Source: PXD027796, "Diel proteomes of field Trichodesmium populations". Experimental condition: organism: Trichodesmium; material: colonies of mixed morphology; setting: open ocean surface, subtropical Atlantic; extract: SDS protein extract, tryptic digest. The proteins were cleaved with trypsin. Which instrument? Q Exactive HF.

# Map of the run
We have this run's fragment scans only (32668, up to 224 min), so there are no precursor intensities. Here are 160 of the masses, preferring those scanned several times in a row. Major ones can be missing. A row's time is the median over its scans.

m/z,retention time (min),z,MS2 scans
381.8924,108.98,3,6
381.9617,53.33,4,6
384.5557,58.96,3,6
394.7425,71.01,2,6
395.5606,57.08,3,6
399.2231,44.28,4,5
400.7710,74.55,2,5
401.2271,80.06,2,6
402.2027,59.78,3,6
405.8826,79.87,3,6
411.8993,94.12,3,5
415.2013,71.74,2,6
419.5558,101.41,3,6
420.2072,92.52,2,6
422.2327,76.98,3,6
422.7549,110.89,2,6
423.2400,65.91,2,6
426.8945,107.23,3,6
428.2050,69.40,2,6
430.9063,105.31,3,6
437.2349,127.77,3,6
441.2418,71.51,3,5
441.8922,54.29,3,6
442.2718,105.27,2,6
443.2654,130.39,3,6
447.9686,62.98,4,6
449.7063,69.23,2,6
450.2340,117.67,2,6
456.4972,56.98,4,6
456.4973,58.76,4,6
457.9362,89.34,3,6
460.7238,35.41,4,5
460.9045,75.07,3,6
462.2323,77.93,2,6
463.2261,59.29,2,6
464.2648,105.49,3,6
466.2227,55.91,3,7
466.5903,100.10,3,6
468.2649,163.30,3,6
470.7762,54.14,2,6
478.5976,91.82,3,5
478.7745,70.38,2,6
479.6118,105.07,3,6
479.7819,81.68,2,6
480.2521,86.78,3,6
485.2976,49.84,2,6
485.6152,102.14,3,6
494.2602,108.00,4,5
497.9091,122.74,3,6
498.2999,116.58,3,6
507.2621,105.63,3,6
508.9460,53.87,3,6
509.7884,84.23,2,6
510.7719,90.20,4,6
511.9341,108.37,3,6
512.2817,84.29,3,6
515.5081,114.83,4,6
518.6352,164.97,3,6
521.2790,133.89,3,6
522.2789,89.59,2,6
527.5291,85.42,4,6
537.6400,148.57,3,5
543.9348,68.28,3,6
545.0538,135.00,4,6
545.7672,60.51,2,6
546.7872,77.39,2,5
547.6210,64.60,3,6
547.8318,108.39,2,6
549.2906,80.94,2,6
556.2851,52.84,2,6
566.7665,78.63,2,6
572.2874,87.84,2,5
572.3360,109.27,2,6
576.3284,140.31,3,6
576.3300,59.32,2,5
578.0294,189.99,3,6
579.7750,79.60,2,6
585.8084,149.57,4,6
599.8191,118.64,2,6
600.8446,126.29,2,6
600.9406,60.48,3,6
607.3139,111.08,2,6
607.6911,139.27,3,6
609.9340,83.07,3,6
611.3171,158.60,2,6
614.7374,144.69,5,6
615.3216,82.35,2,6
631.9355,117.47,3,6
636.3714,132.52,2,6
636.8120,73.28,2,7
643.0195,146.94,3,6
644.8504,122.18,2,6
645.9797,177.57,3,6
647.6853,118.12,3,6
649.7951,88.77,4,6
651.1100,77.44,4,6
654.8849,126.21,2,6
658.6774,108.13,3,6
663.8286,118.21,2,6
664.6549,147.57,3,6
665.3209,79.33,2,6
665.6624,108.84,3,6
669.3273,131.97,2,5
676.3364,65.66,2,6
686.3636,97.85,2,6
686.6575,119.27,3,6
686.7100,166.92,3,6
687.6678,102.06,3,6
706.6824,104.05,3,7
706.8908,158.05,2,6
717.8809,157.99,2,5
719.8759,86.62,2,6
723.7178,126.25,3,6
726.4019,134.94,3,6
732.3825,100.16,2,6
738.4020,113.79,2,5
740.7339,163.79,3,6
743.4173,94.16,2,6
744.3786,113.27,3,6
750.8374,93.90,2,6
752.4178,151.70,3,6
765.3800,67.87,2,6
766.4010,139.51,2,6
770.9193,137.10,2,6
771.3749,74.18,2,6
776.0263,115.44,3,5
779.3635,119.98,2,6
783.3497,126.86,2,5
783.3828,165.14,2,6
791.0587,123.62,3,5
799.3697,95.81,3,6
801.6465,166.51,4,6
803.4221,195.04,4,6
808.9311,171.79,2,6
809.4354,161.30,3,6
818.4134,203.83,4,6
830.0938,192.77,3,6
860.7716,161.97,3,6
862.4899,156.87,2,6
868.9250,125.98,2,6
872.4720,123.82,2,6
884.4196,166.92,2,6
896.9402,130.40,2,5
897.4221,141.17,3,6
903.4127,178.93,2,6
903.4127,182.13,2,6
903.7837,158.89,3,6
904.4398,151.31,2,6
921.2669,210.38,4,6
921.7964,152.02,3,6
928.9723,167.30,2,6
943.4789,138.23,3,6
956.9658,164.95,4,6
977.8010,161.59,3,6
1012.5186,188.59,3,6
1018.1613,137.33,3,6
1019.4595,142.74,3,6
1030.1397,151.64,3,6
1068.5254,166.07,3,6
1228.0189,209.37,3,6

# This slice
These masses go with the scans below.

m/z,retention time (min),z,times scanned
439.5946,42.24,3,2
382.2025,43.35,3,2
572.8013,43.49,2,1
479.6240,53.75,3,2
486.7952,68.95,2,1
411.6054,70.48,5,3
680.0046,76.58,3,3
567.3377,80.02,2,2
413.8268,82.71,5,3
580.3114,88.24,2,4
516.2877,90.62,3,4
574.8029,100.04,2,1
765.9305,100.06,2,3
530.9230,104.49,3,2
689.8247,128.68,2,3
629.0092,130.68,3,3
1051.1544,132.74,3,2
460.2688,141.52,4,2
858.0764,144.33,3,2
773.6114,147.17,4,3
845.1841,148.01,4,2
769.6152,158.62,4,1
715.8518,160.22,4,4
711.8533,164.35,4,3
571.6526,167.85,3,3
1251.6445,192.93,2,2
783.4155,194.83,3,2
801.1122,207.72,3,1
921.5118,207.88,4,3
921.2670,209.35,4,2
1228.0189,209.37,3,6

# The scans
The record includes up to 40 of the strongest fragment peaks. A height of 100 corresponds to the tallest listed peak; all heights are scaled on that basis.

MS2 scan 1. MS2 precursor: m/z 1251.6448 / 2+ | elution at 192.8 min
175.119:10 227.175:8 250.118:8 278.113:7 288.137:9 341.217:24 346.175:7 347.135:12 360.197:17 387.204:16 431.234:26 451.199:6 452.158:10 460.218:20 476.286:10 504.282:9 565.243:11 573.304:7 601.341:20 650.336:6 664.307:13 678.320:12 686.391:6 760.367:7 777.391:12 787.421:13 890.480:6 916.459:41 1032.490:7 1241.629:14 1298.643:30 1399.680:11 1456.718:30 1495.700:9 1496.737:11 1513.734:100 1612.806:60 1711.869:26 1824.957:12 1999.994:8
Fragment assignments: y1 (175.119), y3 (360.197), y4 (431.234), y6 (601.341), y7 (787.421), y8 (916.459), y11 (1241.629), y12 (1298.643), y13 (1399.680), y14 (1456.718), y15 (1513.734), y16 (1612.806), y17 (1711.869), y18 (1824.957), b2 (227.175), b3 (341.217), b4 (504.282), b5 (678.320), b7 (890.480), a4 (476.286), int NY-CO (250.118), int NY (278.113), int C[Propionamide]L (288.137), int C[Propionamide]LV (387.204), int YC[Propionamide]L (451.199), int NYC[Propionamide] (452.158), int INYC[Propionamide] (565.243)
Putative peptide: LINYC[Propionamide]LVVGGTGPLDEWGIAGQR
Probability correct: 90%
Also possible: none found

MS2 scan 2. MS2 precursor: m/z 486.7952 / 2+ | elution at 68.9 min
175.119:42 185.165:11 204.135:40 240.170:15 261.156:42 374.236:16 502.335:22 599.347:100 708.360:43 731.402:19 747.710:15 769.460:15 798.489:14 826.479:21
Fragment assignments: nothing assigned
Putative peptide: not identified

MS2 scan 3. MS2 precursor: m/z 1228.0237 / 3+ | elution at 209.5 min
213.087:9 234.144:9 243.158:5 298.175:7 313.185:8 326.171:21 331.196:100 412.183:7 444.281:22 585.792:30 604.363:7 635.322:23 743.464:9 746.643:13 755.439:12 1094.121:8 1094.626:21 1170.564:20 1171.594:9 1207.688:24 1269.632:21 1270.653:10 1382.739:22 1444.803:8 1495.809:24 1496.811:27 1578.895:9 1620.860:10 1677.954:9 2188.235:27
Fragment assignments: y2 (234.144), y3 (331.196), y4 (444.281), y7 (743.464), y11 (1207.688), y11++ (604.363), y16 (1677.954), y21++ (1094.121), b8 (755.439), b12 (1170.564), b12++ (585.792), b13 (1269.632), b13++ (635.322), b14 (1382.739), b15 (1495.809), y3-H2O (313.185), b5-NH3 (412.183), int PD (213.087), int IPS (298.175), int IPD (326.171), y21++ M+1 (1094.626), b15 M+1 (1496.811)
Putative peptide: VSNAGVKVDDANVIIPDILASNGVIHVIDSVIIPSK
Probability correct: 90%
Also possible: none found

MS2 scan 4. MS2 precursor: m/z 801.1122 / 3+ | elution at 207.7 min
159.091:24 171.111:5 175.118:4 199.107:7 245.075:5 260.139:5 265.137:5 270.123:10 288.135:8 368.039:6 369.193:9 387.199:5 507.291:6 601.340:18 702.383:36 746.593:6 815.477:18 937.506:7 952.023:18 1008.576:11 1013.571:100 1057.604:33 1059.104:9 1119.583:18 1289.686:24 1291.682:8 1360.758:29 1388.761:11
Fragment assignments: y1 (175.118), y6 (601.340), y7 (702.383), y8 (815.477), y10 (1013.571), y10++ (507.291), y21++ (1057.604), b2 (288.135), b3 (387.199), b10 (1119.583), b12 (1289.686), b13 (1388.761), b2-H2O (270.123), b3-H2O (369.193), a2 (260.139), a13 (1360.758), int LG (171.111), int PT (199.107), imm(W) (159.091)
Putative peptide: WTVINALELGVAVPTITAAVNAR plus a sodium ion in place of a proton (+21.982 Da), site not determined
Probability correct: 40%
Also possible: none found

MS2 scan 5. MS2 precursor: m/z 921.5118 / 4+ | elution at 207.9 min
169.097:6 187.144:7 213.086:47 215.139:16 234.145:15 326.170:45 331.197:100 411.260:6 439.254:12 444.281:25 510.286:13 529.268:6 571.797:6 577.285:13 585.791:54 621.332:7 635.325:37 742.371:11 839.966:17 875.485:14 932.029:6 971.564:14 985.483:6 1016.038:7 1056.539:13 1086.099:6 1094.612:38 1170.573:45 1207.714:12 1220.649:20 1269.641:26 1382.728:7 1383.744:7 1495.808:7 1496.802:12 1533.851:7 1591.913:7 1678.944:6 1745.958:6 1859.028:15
Relative to scan 3, this peptide measures about 0.97 Da heavier. Recurring here: that scan's b13, b13++, b14, b15, y2, y3, y4 and y11. Shifted by that mass, divided by the ion's charge: scan 3's y16 to 1678.944, y21++ to 1094.612.
Fragment assignments: y2 (234.145), y3 (331.197), y4 (444.281), y11 (1207.714), y15 (1591.913), y16 (1678.944), y16++ (839.966), y17++ (875.485), y18++ (932.029), y21++ (1094.612), b10 (985.483), b11 (1056.539), b12 (1170.573), b12++ (585.791), b13 (1269.641), b13++ (635.325), b14 (1382.728), b15 (1495.808), y21-NH3++ (1086.099), b2-H2O (169.097), int PD (213.086), int IPD (326.170), int IIPS (411.260), int IIPD (439.254), b15 M+1 (1496.802)
Putative peptide: VSNAGVKVDDANVIIPDILASN[Deamidated]GVIHVIDSVIIPSK
Probability correct: 85%
Also possible: none found

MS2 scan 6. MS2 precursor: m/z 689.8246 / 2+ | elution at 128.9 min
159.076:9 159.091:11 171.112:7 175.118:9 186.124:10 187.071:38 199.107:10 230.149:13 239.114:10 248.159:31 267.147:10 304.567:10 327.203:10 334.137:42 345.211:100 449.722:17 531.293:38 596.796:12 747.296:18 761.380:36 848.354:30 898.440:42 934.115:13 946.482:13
Fragment assignments: y2 (248.159), y3 (345.211), y4 (531.293), y6 (761.380), y7 (898.440), y7++ (449.722), y9++ (596.796), b2 (187.071), b3 (334.137), b7 (848.354), y2-H2O (230.149), y3-H2O (327.203), a2 (159.076), int PT-CO (171.112), int PT (199.107), int HT (239.114), imm(W) (159.091)
Putative peptide: GQ[Deamidated]FFHTEWPTK
Probability correct: 98%
Also possible: none found

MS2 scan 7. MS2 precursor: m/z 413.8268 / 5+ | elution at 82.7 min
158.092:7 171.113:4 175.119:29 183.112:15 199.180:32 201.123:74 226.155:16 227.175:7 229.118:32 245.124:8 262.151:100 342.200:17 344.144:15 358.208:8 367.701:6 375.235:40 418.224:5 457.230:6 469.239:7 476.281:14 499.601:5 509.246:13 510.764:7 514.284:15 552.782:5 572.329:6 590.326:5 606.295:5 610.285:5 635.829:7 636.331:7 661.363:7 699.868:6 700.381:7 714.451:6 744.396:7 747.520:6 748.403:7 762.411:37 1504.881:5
Fragment assignments: y1 (175.119), y2 (262.151), y3 (375.235), y4 (476.281), y5 (590.326), y6 (661.363), y7 (762.411), y9++ (514.284), y12++ (635.829), y14++ (748.403), b2 (227.175), b3 (342.200), y1-NH3 (158.092), y2-NH3 (245.124), y3-NH3 (358.208), y7-H2O (744.396), a2 (199.180), int LS-H2O (183.112), int LS (201.123), int PK (226.155), int LD (229.118), int DLD (344.144), int LDLD (457.230), int PKAGD (469.239), int PKAGDH (606.295), y12++ M+1 (636.331)
Putative peptide: ILDLDPKAGDHKTANTLSR
Probability correct: 99%
Also possible: none found

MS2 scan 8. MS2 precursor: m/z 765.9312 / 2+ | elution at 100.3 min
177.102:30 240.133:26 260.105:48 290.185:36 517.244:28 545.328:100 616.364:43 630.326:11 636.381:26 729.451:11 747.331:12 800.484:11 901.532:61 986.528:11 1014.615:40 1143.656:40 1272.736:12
Fragment assignments: y5 (545.328), y6 (616.364), y7 (729.451), y8 (800.484), y9 (901.532), y10 (1014.615), y11 (1143.656), y12++ (636.381), b2 (260.105), b4 (517.244), b5 (630.326), b9 (986.528)
Putative peptide: MQKEITALAPSTIK
Probability correct: 50%
Also possible: MQKEITALAPSTLK (50%)
The sequence fits with Ile and with Leu.

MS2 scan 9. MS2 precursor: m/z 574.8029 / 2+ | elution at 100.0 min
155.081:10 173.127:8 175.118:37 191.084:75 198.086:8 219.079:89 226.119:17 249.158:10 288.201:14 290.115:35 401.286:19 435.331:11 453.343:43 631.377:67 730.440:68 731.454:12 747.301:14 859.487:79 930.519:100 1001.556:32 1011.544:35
Fragment assignments: y1 (175.118), y2 (288.201), y3 (401.286), y5 (631.377), y6 (730.440), y7 (859.487), y8 (930.519), y9 (1001.556), b2 (219.079), b3 (290.115), b2-CH4SO (155.081), b3-CH4SO (226.119), a2 (191.084)
Putative peptide: M[Oxidation]AAEVTEIIR
Probability correct: 50%
Also possible: M[Oxidation]AAEVTEILR (50%)
The sequence fits with Ile and with Leu.

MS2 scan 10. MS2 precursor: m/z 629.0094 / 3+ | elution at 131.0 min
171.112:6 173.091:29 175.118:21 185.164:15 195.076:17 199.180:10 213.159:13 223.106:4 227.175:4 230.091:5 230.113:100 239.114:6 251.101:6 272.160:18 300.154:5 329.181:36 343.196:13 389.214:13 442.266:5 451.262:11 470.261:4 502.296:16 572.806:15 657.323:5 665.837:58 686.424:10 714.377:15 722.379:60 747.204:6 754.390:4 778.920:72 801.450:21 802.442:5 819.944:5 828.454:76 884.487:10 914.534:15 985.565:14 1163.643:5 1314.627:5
Fragment assignments: y1 (175.118), y8++ (451.262), y10++ (572.806), y12++ (665.837), y13++ (722.379), y14++ (778.920), y15++ (828.454), b2 (230.113), b3 (329.181), b4 (442.266), y8-NH3 (884.487), y12-NH3++ (657.323), y15-NH3++ (819.944), int LG (171.112), int VI-CO (185.164), int IL-CO (199.180), int VI (213.159), int IL (227.175), int SAL (272.160), int LGE (300.154)
Putative peptide: TQVILGENEGIESALRR
Probability correct: 80%
Also possible: TQVLLGENEGIESALRR (10%)
The sequence fits with Ile and with Leu.

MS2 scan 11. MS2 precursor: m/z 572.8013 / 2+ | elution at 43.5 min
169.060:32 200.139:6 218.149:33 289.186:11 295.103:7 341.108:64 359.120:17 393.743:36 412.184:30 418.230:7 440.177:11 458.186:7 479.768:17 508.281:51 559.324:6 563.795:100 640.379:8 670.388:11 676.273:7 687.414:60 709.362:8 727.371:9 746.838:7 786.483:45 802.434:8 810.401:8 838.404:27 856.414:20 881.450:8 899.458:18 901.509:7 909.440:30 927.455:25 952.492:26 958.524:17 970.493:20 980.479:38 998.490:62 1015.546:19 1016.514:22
Fragment assignments: y2 (218.149), y3 (289.186), y4 (418.230), y6 (687.414), y7 (786.483), y7++ (393.743), y8 (901.509), y9 (958.524), y9++ (479.768), y10 (1015.546), y10++ (508.281), b4 (359.120), b5 (458.186), b7 (727.371), b8 (856.414), b9 (927.455), b10 (998.490), y2-H2O (200.139), y6-NH3 (670.388), b2-H2O (169.060), b4-H2O (341.108), b5-H2O (440.177), b7-H2O (709.362), b8-H2O (838.404), b9-H2O (909.440), b10-H2O (980.479), a9 (899.458), a10 (970.493), prec-H2O++ (563.795)
Putative peptide: EGGDVIREAAK
Probability correct: 99%
Also possible: none found

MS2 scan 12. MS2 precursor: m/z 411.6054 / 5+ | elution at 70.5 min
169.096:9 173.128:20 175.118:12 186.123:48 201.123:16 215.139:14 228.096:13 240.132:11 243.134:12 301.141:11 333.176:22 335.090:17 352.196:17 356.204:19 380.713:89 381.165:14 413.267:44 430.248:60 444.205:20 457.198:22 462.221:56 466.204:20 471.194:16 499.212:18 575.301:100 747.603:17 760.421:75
Fragment assignments: y3 (333.176), y4 (462.221), y5 (575.301), y7 (760.421), y7++ (380.713), y8++ (430.248), y4-H2O (444.205), b3-CH4SO (228.096), int TV-CO (173.128), int GK (186.123), int TV (201.123), int LE-CO (215.139), int LE (243.134)
Putative peptide: M[Oxidation]SGGDHLHSGTVVGKLEGEK
Probability correct: 90%
Also possible: none found

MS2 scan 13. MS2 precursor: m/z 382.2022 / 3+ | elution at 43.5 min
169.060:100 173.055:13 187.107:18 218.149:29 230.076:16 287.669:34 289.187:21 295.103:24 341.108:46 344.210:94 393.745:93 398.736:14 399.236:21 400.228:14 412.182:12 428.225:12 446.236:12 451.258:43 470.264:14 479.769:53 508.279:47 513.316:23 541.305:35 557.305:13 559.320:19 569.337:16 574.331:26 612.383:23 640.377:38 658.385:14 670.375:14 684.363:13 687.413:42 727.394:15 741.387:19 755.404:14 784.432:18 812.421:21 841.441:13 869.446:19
The same neutral mass as scan 11, at another charge and at about the same time. Shared peaks include that scan's y2, y3, y6, y7++, y9++ and y10++.
Fragment assignments: y2 (218.149), y3 (289.187), y5 (574.331), y5++ (287.669), y6 (687.413), y6++ (344.210), y7++ (393.745), y8++ (451.258), y9++ (479.769), y10++ (508.279), y5-NH3 (557.305), b2-H2O (169.060), b4-H2O (341.108), int GD (173.055), int GGD (230.076), int IRE (399.236), int REAA (428.225)
Putative peptide: EGGDVIREAAK
Probability correct: 99%
Also possible: none found

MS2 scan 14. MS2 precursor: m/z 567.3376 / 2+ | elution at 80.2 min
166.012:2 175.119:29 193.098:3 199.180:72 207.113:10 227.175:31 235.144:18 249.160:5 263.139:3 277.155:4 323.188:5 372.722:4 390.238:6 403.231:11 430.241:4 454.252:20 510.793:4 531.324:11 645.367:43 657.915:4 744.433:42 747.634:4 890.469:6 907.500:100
Fragment assignments: y1 (175.119), y3 (403.231), y4 (531.324), y5 (645.367), y5++ (323.188), y6 (744.433), y6++ (372.722), y7 (907.500), y7++ (454.252), y8++ (510.793), b2 (227.175), b3 (390.238), y7-NH3 (890.469), a2 (199.180), int YV-CO (235.144), int IY-CO (249.160), int YV (263.139), int IY (277.155)
Putative peptide: IIYVNKLDR
Probability correct: 99%
Also possible: none found

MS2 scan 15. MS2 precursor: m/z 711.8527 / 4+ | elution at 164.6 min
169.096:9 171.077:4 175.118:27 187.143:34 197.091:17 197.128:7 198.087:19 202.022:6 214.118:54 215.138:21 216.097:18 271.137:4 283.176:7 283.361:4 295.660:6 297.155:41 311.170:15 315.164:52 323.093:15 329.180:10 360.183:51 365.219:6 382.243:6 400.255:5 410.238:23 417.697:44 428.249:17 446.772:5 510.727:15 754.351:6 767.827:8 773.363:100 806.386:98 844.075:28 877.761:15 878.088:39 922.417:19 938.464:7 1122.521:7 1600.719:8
Fragment assignments: y1 (175.118), y4++ (295.660), y5++ (360.183), y6++ (417.697), y8++ (510.727), y13++ (767.827), y20+++ (754.351), y21+++ (773.363), y22+++ (806.386), y23+++ (844.075), y24+++ (877.761), b2 (214.118), b3 (315.164), b4 (428.249), y16-NH3++ (922.417), y20-NH3++ (1122.521), b2-NH3 (197.091), b3-H2O (297.155), b4-H2O (410.238), a4 (400.255), int TL-CO (187.143), int TL-H2O (197.128), int NT-H2O (198.087), int TL (215.138), int NT (216.097), int NTL-H2O (311.170), int NTL (329.180), y24+++ M+1 (878.088)
Putative peptide: VNTLVGSALEAVRGEQAEADDEQMRR
Probability correct: 90%
Also possible: none found

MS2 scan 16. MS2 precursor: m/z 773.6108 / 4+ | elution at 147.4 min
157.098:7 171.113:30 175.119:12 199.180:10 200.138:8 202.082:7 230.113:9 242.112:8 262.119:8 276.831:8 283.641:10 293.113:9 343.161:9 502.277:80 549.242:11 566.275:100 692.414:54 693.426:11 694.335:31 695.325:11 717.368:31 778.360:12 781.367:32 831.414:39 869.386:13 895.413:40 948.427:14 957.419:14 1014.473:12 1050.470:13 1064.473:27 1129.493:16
Fragment assignments: y1 (175.119), y4 (566.275), y4++ (283.641), y5 (694.335), y6 (781.367), y7 (895.413), b2 (171.113), b18+++ (695.325), y4-CH4SO (502.277), y6-CH4SO (717.368), y7-CH4SO (831.414), int GGLD (343.161)
Putative peptide: AVYEC[Carbamidomethyl]LRGGLDFTKDDENINSQPFM[Oxidation]R
Probability correct: 30%
Also possible: AVYEC[Carbamidomethyl]LRGGLDFTKDDENINSQP[Oxidation]FMR (5%)
Positional isomers that this scan does not fully resolve.

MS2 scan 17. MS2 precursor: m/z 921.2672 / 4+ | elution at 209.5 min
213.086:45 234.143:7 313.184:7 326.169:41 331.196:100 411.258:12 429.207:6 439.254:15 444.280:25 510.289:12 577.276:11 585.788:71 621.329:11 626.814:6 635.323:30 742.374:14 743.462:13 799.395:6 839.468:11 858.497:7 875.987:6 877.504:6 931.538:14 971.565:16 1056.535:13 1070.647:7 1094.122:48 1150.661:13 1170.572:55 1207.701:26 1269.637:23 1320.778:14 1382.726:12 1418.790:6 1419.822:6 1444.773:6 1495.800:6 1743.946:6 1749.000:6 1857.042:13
The same neutral mass as scan 3, at another charge and at about the same time. Shared peaks include scan 3's b14, b15, y2, y3, y4, y7, y11 and y21++.
Fragment assignments: y2 (234.143), y3 (331.196), y4 (444.280), y7 (743.462), y8 (858.497), y9 (971.565), y10 (1070.647), y11 (1207.701), y12 (1320.778), y16++ (839.468), y17 (1749.000), y18++ (931.538), y21++ (1094.122), y22++ (1150.661), b5 (429.207), b11 (1056.535), b12 (1170.572), b12++ (585.788), b13 (1269.637), b13++ (635.323), b14 (1382.726), b15 (1495.800), y3-H2O (313.184), b12-NH3++ (577.276), b13-NH3++ (626.814), int PD (213.086), int IPD (326.169), int IIPS (411.258), int IIPD (439.254), int PDILA (510.289)
Putative peptide: VSNAGVKVDDANVIIPDILASNGVIHVIDSVIIPSK
Probability correct: 99%
Also possible: none found

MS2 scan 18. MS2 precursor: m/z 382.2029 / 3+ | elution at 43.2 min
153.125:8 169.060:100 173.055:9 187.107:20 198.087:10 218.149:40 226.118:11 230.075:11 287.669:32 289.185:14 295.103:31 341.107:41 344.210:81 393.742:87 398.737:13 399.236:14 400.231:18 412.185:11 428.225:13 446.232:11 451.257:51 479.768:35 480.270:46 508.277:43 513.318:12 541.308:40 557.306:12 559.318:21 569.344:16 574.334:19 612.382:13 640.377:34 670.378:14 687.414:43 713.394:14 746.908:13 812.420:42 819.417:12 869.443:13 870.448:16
The same neutral mass as scan 11, in a different charge state and at about the same time. Recurring here: that scan's y2, y3, y6, y7++, y9++ and y10++.
Fragment assignments: y2 (218.149), y3 (289.185), y5 (574.334), y5++ (287.669), y6 (687.414), y6++ (344.210), y7++ (393.742), y8++ (451.257), y9++ (479.768), y10++ (508.277), y5-NH3 (557.306), y6-NH3 (670.378), b2-H2O (169.060), b4-H2O (341.107), int GD (173.055), int GGD (230.075), int IRE (399.236), int REAA (428.225)
Putative peptide: EGGDVIREAAK
Probability correct: 99%
Also possible: none found

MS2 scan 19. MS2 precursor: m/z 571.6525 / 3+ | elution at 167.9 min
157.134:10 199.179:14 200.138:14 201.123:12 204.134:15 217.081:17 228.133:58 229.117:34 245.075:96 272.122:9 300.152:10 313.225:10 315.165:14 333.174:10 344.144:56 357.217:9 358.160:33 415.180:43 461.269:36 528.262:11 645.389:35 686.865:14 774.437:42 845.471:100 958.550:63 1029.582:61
Fragment assignments: y2 (204.134), y3 (333.174), y4 (461.269), y6 (645.389), y7 (774.437), y8 (845.471), y9 (958.550), y10 (1029.582), y13++ (686.865), b3 (228.133), y3-H2O (315.165), a3 (200.138), int ID-CO (201.123), int DE-CO (217.081), int ID (229.117), int DE (245.075), int AEA (272.122), int EVA (300.152), int DEV (344.144), int IDE (358.160), int DEVA (415.180)
Putative peptide: GGIIDEVALAEALKEGK
Probability correct: 99%
Also possible: none found

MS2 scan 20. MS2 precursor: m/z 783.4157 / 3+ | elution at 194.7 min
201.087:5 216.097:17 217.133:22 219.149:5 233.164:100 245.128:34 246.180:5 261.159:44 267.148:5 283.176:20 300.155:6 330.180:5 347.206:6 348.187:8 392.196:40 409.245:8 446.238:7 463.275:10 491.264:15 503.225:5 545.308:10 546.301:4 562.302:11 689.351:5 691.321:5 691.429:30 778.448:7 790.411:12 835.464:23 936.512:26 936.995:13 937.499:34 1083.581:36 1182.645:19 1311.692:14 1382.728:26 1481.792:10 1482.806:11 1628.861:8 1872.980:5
Fragment assignments: y2 (246.180), y3 (409.245), y7 (778.448), y8 (835.464), y9 (936.512), y10 (1083.581), y11 (1182.645), y12 (1311.692), y13 (1382.728), y14 (1481.792), y15 (1628.861), y17 (1872.980), y17++ (936.995), b2 (261.159), b3 (348.187), b3-H2O (330.180), a2 (233.164), int AE (201.087), int SQ (216.097), int PF-CO (217.133), int PF (245.128), int PGK (283.176), int VAE (300.155), int PFF (392.196), int PGKY (446.238), int PFFV (491.264), int PGKYV (545.308), int PFFVA (562.302), y14 M+1 (1482.806)
Putative peptide: FLSQPFFVAEVFTGSPGKYVK
Probability correct: 99%
Also possible: none found

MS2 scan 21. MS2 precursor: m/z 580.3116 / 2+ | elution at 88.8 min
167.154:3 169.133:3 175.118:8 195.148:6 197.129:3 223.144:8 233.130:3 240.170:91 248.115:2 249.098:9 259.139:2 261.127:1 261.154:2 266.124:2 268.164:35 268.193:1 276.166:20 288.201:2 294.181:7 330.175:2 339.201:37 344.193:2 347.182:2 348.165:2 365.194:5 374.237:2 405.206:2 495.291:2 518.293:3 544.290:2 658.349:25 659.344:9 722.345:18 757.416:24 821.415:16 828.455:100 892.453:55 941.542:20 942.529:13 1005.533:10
Fragment assignments: y1 (175.118), y2 (276.166), y3 (405.206), y4 (518.293), y6 (722.345), y7 (821.415), y8 (892.453), y9 (1005.533), b2 (268.164), b3 (339.201), b5 (495.291), y2-NH3 (259.139), y6-CH4SO (658.349), y7-CH4SO (757.416), y8-CH4SO (828.455), y9-CH4SO (941.542), a2 (240.170), int M[Oxidation]I-CO (233.130), int M[Oxidation]I (261.127)
Putative peptide: [Carbamidomethyl]-PIAVGM[Oxidation]IETR
Probability correct: 90%
Also possible: none found

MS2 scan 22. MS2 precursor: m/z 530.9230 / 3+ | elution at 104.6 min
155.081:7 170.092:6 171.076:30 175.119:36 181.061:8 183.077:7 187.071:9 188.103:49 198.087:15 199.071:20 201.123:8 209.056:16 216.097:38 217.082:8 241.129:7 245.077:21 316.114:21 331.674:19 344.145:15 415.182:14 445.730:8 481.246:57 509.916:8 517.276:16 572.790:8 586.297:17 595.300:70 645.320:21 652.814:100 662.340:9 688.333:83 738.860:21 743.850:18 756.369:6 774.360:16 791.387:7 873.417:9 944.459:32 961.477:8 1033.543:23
Fragment assignments: y1 (175.119), y5 (662.340), y5++ (331.674), y6 (791.387), y7++ (445.730), y8 (961.477), y8++ (481.246), y10++ (595.300), y11++ (652.814), y12++ (688.333), y13++ (738.860), b2 (216.097), y5-NH3 (645.320), y6-NH3 (774.360), y7-NH3 (873.417), y8-NH3 (944.459), y10-H2O++ (586.297), b2-H2O (198.087), b2-NH3 (199.071), a2 (188.103), int AD (187.071), int DE-CO (217.082), int DE (245.077), int ADE (316.114), int DEV (344.145), int ADEV (415.182)
Putative peptide: NTADEVAVEAMRER
Probability correct: 99%
Also possible: none found

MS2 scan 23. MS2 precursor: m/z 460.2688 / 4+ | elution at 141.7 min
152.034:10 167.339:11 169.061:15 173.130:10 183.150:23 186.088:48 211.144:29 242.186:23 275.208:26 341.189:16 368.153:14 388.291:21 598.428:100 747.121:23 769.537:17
Fragment assignments: y2 (275.208), y3 (388.291), y5 (598.428), b2 (186.088), b2-NH3 (169.061), int PI-CO (183.150), int PI (211.144), int IK (242.186)
Putative peptide: GQISIHTENIFPIIKK
Probability correct: 90%
Also possible: none found

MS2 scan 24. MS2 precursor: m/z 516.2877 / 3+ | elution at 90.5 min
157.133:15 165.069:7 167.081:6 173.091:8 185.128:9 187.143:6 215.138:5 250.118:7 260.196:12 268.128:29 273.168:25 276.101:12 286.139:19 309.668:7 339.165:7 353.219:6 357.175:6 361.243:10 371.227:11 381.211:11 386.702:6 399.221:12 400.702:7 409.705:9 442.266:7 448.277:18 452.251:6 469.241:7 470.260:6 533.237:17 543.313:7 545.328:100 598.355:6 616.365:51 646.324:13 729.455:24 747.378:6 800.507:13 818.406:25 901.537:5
Fragment assignments: y2 (260.196), y3 (361.243), y4 (448.277), y5 (545.328), y5++ (273.168), y6 (616.365), y7 (729.455), y9 (901.537), b2 (276.101), b4 (533.237), b5 (646.324), b6 (747.378), b7 (818.406), b7++ (409.705), y6-H2O (598.355), y9-H2O++ (442.266), b4-CH4SO (469.241), b7-H2O++ (400.702), int AL-CO (157.133), int TA (173.091), int AL (185.128), int IT-CO (187.143), int IT (215.138), int PST-H2O (268.128), int PST (286.139), int ALAP (353.219), int APST (357.175), int KEI (371.227), int PSTI (399.221)
Putative peptide: M[Oxidation]QKEITALAPSTIK
Probability correct: 50%
Also possible: M[Oxidation]QKEITALAPSTLK (50%)
The sequence fits with Ile and with Leu.

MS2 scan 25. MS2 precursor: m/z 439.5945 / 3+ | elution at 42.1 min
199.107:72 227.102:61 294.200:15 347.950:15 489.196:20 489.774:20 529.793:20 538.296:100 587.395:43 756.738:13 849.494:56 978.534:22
Fragment assignments: y5 (587.395), y5++ (294.200), y7 (849.494), y8 (978.534), y8++ (489.774), y9++ (538.296), y9-NH3++ (529.793), int PE-CO (199.107), int PE (227.102), int PEFD (489.196)
Putative peptide: LKPEFDKRGVK
Probability correct: 90%
Also possible: none found

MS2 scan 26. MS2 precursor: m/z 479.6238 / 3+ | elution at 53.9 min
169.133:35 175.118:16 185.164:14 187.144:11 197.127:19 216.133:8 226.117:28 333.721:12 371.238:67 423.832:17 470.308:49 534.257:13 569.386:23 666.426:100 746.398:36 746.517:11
Fragment assignments: y1 (175.118), y3 (371.238), y4 (470.308), y5 (569.386), y6 (666.426), y6++ (333.721), int PV-CO (169.133), int PV (197.127), int SK (216.133)
Putative peptide: ASKELNKPVVPVR
Probability correct: 90%
Also possible: none found

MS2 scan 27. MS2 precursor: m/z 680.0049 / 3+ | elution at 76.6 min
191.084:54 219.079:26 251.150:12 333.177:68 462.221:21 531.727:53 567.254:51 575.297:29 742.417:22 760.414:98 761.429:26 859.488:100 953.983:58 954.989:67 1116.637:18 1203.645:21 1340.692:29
Relative to scan 12, the neutral mass is about 16.00 Da lighter. Shared peaks include scan 12's y3, y4, y5 and y7.
Fragment assignments: y3 (333.177), y4 (462.221), y5 (575.297), y7 (760.414), y8 (859.488), y11 (1116.637), y12 (1203.645), y13 (1340.692), y19++ (953.983), b2 (219.079), y7-H2O (742.417), b11-H2O++ (531.727), a2 (191.084), int HL (251.150)
Putative peptide: MSGGDHLHSGTVVGKLEGEK
Probability correct: 99%
Also possible: none found

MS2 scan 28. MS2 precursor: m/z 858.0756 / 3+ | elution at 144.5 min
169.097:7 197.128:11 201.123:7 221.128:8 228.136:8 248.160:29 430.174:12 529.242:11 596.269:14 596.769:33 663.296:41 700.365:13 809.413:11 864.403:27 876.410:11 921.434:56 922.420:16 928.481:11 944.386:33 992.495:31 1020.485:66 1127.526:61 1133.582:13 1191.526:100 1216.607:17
Fragment assignments: y2 (248.160), y6 (663.296), y8 (876.410), y11 (1191.526), y11++ (596.269), b7 (864.403), b8 (921.434), b9 (1020.485), b10 (1133.582), y11-CH4SO (1127.526), b11-H2O (1216.607), a9 (992.495), int PA (169.097), int PAM[Oxidation]N (430.174), int PAM[Oxidation]NV (529.242)
Putative peptide: LRAM[Oxidation]FNDGVLTFPAM[Oxidation]NVNDADTK
Probability correct: 90%
Also possible: none found

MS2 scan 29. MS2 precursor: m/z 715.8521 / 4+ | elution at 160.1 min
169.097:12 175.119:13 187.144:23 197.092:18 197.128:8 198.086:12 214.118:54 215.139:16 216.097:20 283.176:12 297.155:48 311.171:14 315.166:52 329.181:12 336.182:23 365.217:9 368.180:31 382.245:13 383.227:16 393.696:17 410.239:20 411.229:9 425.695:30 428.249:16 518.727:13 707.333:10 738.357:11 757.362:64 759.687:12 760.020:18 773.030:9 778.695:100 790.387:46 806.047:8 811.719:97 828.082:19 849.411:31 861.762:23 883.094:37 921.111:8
Against scan 15, this peptide measures about 16.00 Da heavier. Recurring here: scan 15's b2, b3, b4 and y1. Moved by the same mass, divided by the ion's charge: scan 15's y5++ to 368.180, y6++ to 425.695, y8++ to 518.727, y20+++ to 759.687, y21+++ to 778.695.
Fragment assignments: y1 (175.119), y5++ (368.180), y6++ (425.695), y8++ (518.727), y20+++ (759.687), y21+++ (778.695), y22+++ (811.719), y23+++ (849.411), y24+++ (883.094), y25+++ (921.111), b2 (214.118), b3 (315.166), b4 (428.249), y5-CH4SO++ (336.182), y6-CH4SO++ (393.696), b2-NH3 (197.092), b3-H2O (297.155), b4-H2O (410.239), int TL-CO (187.144), int TL-H2O (197.128), int NT-H2O (198.086), int TL (215.139), int NT (216.097), int NTL-H2O (311.171), int NTL (329.181), y20+++ M+1 (760.020)
Putative peptide: VNTLVGSALEAVRGEQAEADDEQM[Oxidation]RR
Probability correct: 90%
Also possible: none found

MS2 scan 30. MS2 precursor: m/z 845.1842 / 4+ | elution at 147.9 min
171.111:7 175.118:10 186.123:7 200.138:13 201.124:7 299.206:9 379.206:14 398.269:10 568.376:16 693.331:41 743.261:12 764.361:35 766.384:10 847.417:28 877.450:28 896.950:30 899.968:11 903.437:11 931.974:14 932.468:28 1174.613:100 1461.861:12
Fragment assignments: y1 (175.118), y3 (379.206), y6 (693.331), y7 (764.361), y8 (877.450), y11 (1174.613), y18++ (931.974), b2 (200.138), b3 (299.206), b4 (398.269), b6 (568.376), y18-CH4SO++ (899.968), int GI (171.111), int GK (186.123), int TV (201.124), y18++ M+1 (932.468)
Putative peptide: AKVVGIDLGTTNSC[Carbamidomethyl]VAVM[Oxidation]EGGKPTVIANAEGFR
Probability correct: 90%
Also possible: none found

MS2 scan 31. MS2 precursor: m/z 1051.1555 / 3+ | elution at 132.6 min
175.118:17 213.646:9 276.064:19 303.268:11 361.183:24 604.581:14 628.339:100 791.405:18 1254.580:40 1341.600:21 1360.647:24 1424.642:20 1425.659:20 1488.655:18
Fragment assignments: y1 (175.118), y3 (361.183), y6 (628.339), y7 (791.405), y12 (1254.580), y13 (1341.600), y14 (1488.655), b2 (276.064), y14-CH4SO (1424.642)
Putative peptide: C[Carbamidomethyl]DVDIRKDLYANTVM[Oxidation]SGGTTM[Oxidation]YPGIADR
Probability correct: 90%
Also possible: none found

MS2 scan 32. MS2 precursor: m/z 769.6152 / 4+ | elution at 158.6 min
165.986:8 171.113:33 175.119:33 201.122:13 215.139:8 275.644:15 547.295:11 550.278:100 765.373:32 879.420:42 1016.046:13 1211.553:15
Fragment assignments: y1 (175.119), y4 (550.278), y4++ (275.644), y6 (765.373), y7 (879.420), b2 (171.113)
Putative peptide: AVYEC[Carbamidomethyl]LRGGLDFTKDDENINSQPFMR
Probability correct: 60%
Also possible: none found

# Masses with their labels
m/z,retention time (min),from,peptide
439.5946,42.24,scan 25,LKPEFDKRGVK
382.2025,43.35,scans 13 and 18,EGGDVIREAAK
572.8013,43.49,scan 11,EGGDVIREAAK
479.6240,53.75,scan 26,ASKELNKPVVPVR
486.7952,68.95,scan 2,unknown
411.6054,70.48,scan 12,M[Oxidation]SGGDHLHSGTVVGKLEGEK
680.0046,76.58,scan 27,MSGGDHLHSGTVVGKLEGEK
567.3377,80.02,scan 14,IIYVNKLDR
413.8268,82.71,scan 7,ILDLDPKAGDHKTANTLSR
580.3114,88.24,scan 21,[Carbamidomethyl]-PIAVGM[Oxidation]IETR
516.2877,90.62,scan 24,M[Oxidation]QKEITALAPSTIK (I or L uncertain)
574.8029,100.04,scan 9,M[Oxidation]AAEVTEIIR (I or L uncertain)
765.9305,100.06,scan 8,MQKEITALAPSTIK (I or L uncertain)
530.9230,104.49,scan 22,NTADEVAVEAMRER
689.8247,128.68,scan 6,GQ[Deamidated]FFHTEWPTK
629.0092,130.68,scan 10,TQVILGENEGIESALRR (I or L uncertain)
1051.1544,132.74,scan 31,C[Carbamidomethyl]DVDIRKDLYANTVM[Oxidation]SGGTTM[Oxidation]YPGIADR
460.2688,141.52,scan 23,GQISIHTENIFPIIKK
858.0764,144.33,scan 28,LRAM[Oxidation]FNDGVLTFPAM[Oxidation]NVNDADTK
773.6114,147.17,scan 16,AVYEC[Carbamidomethyl]LRGGLDFTKDDENINSQPFM[Oxidation]R (only a guess)
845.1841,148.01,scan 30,AKVVGIDLGTTNSC[Carbamidomethyl]VAVM[Oxidation]EGGKPTVIANAEGFR
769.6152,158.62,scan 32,AVYEC[Carbamidomethyl]LRGGLDFTKDDENINSQPFMR (uncertain)
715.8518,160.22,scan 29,VNTLVGSALEAVRGEQAEADDEQM[Oxidation]RR
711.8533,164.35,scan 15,VNTLVGSALEAVRGEQAEADDEQMRR
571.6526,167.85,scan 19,GGIIDEVALAEALKEGK
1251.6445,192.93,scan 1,LINYC[Propionamide]LVVGGTGPLDEWGIAGQR
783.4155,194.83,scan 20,FLSQPFFVAEVFTGSPGKYVK
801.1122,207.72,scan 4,"WTVINALELGVAVPTITAAVNAR, carrying a sodium ion in place of a proton (+21.982 Da) at an undetermined site (only a guess)"
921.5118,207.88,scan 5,VSNAGVKVDDANVIIPDILASN[Deamidated]GVIHVIDSVIIPSK
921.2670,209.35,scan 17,VSNAGVKVDDANVIIPDILASNGVIHVIDSVIIPSK
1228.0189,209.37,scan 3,VSNAGVKVDDANVIIPDILASNGVIHVIDSVIIPSK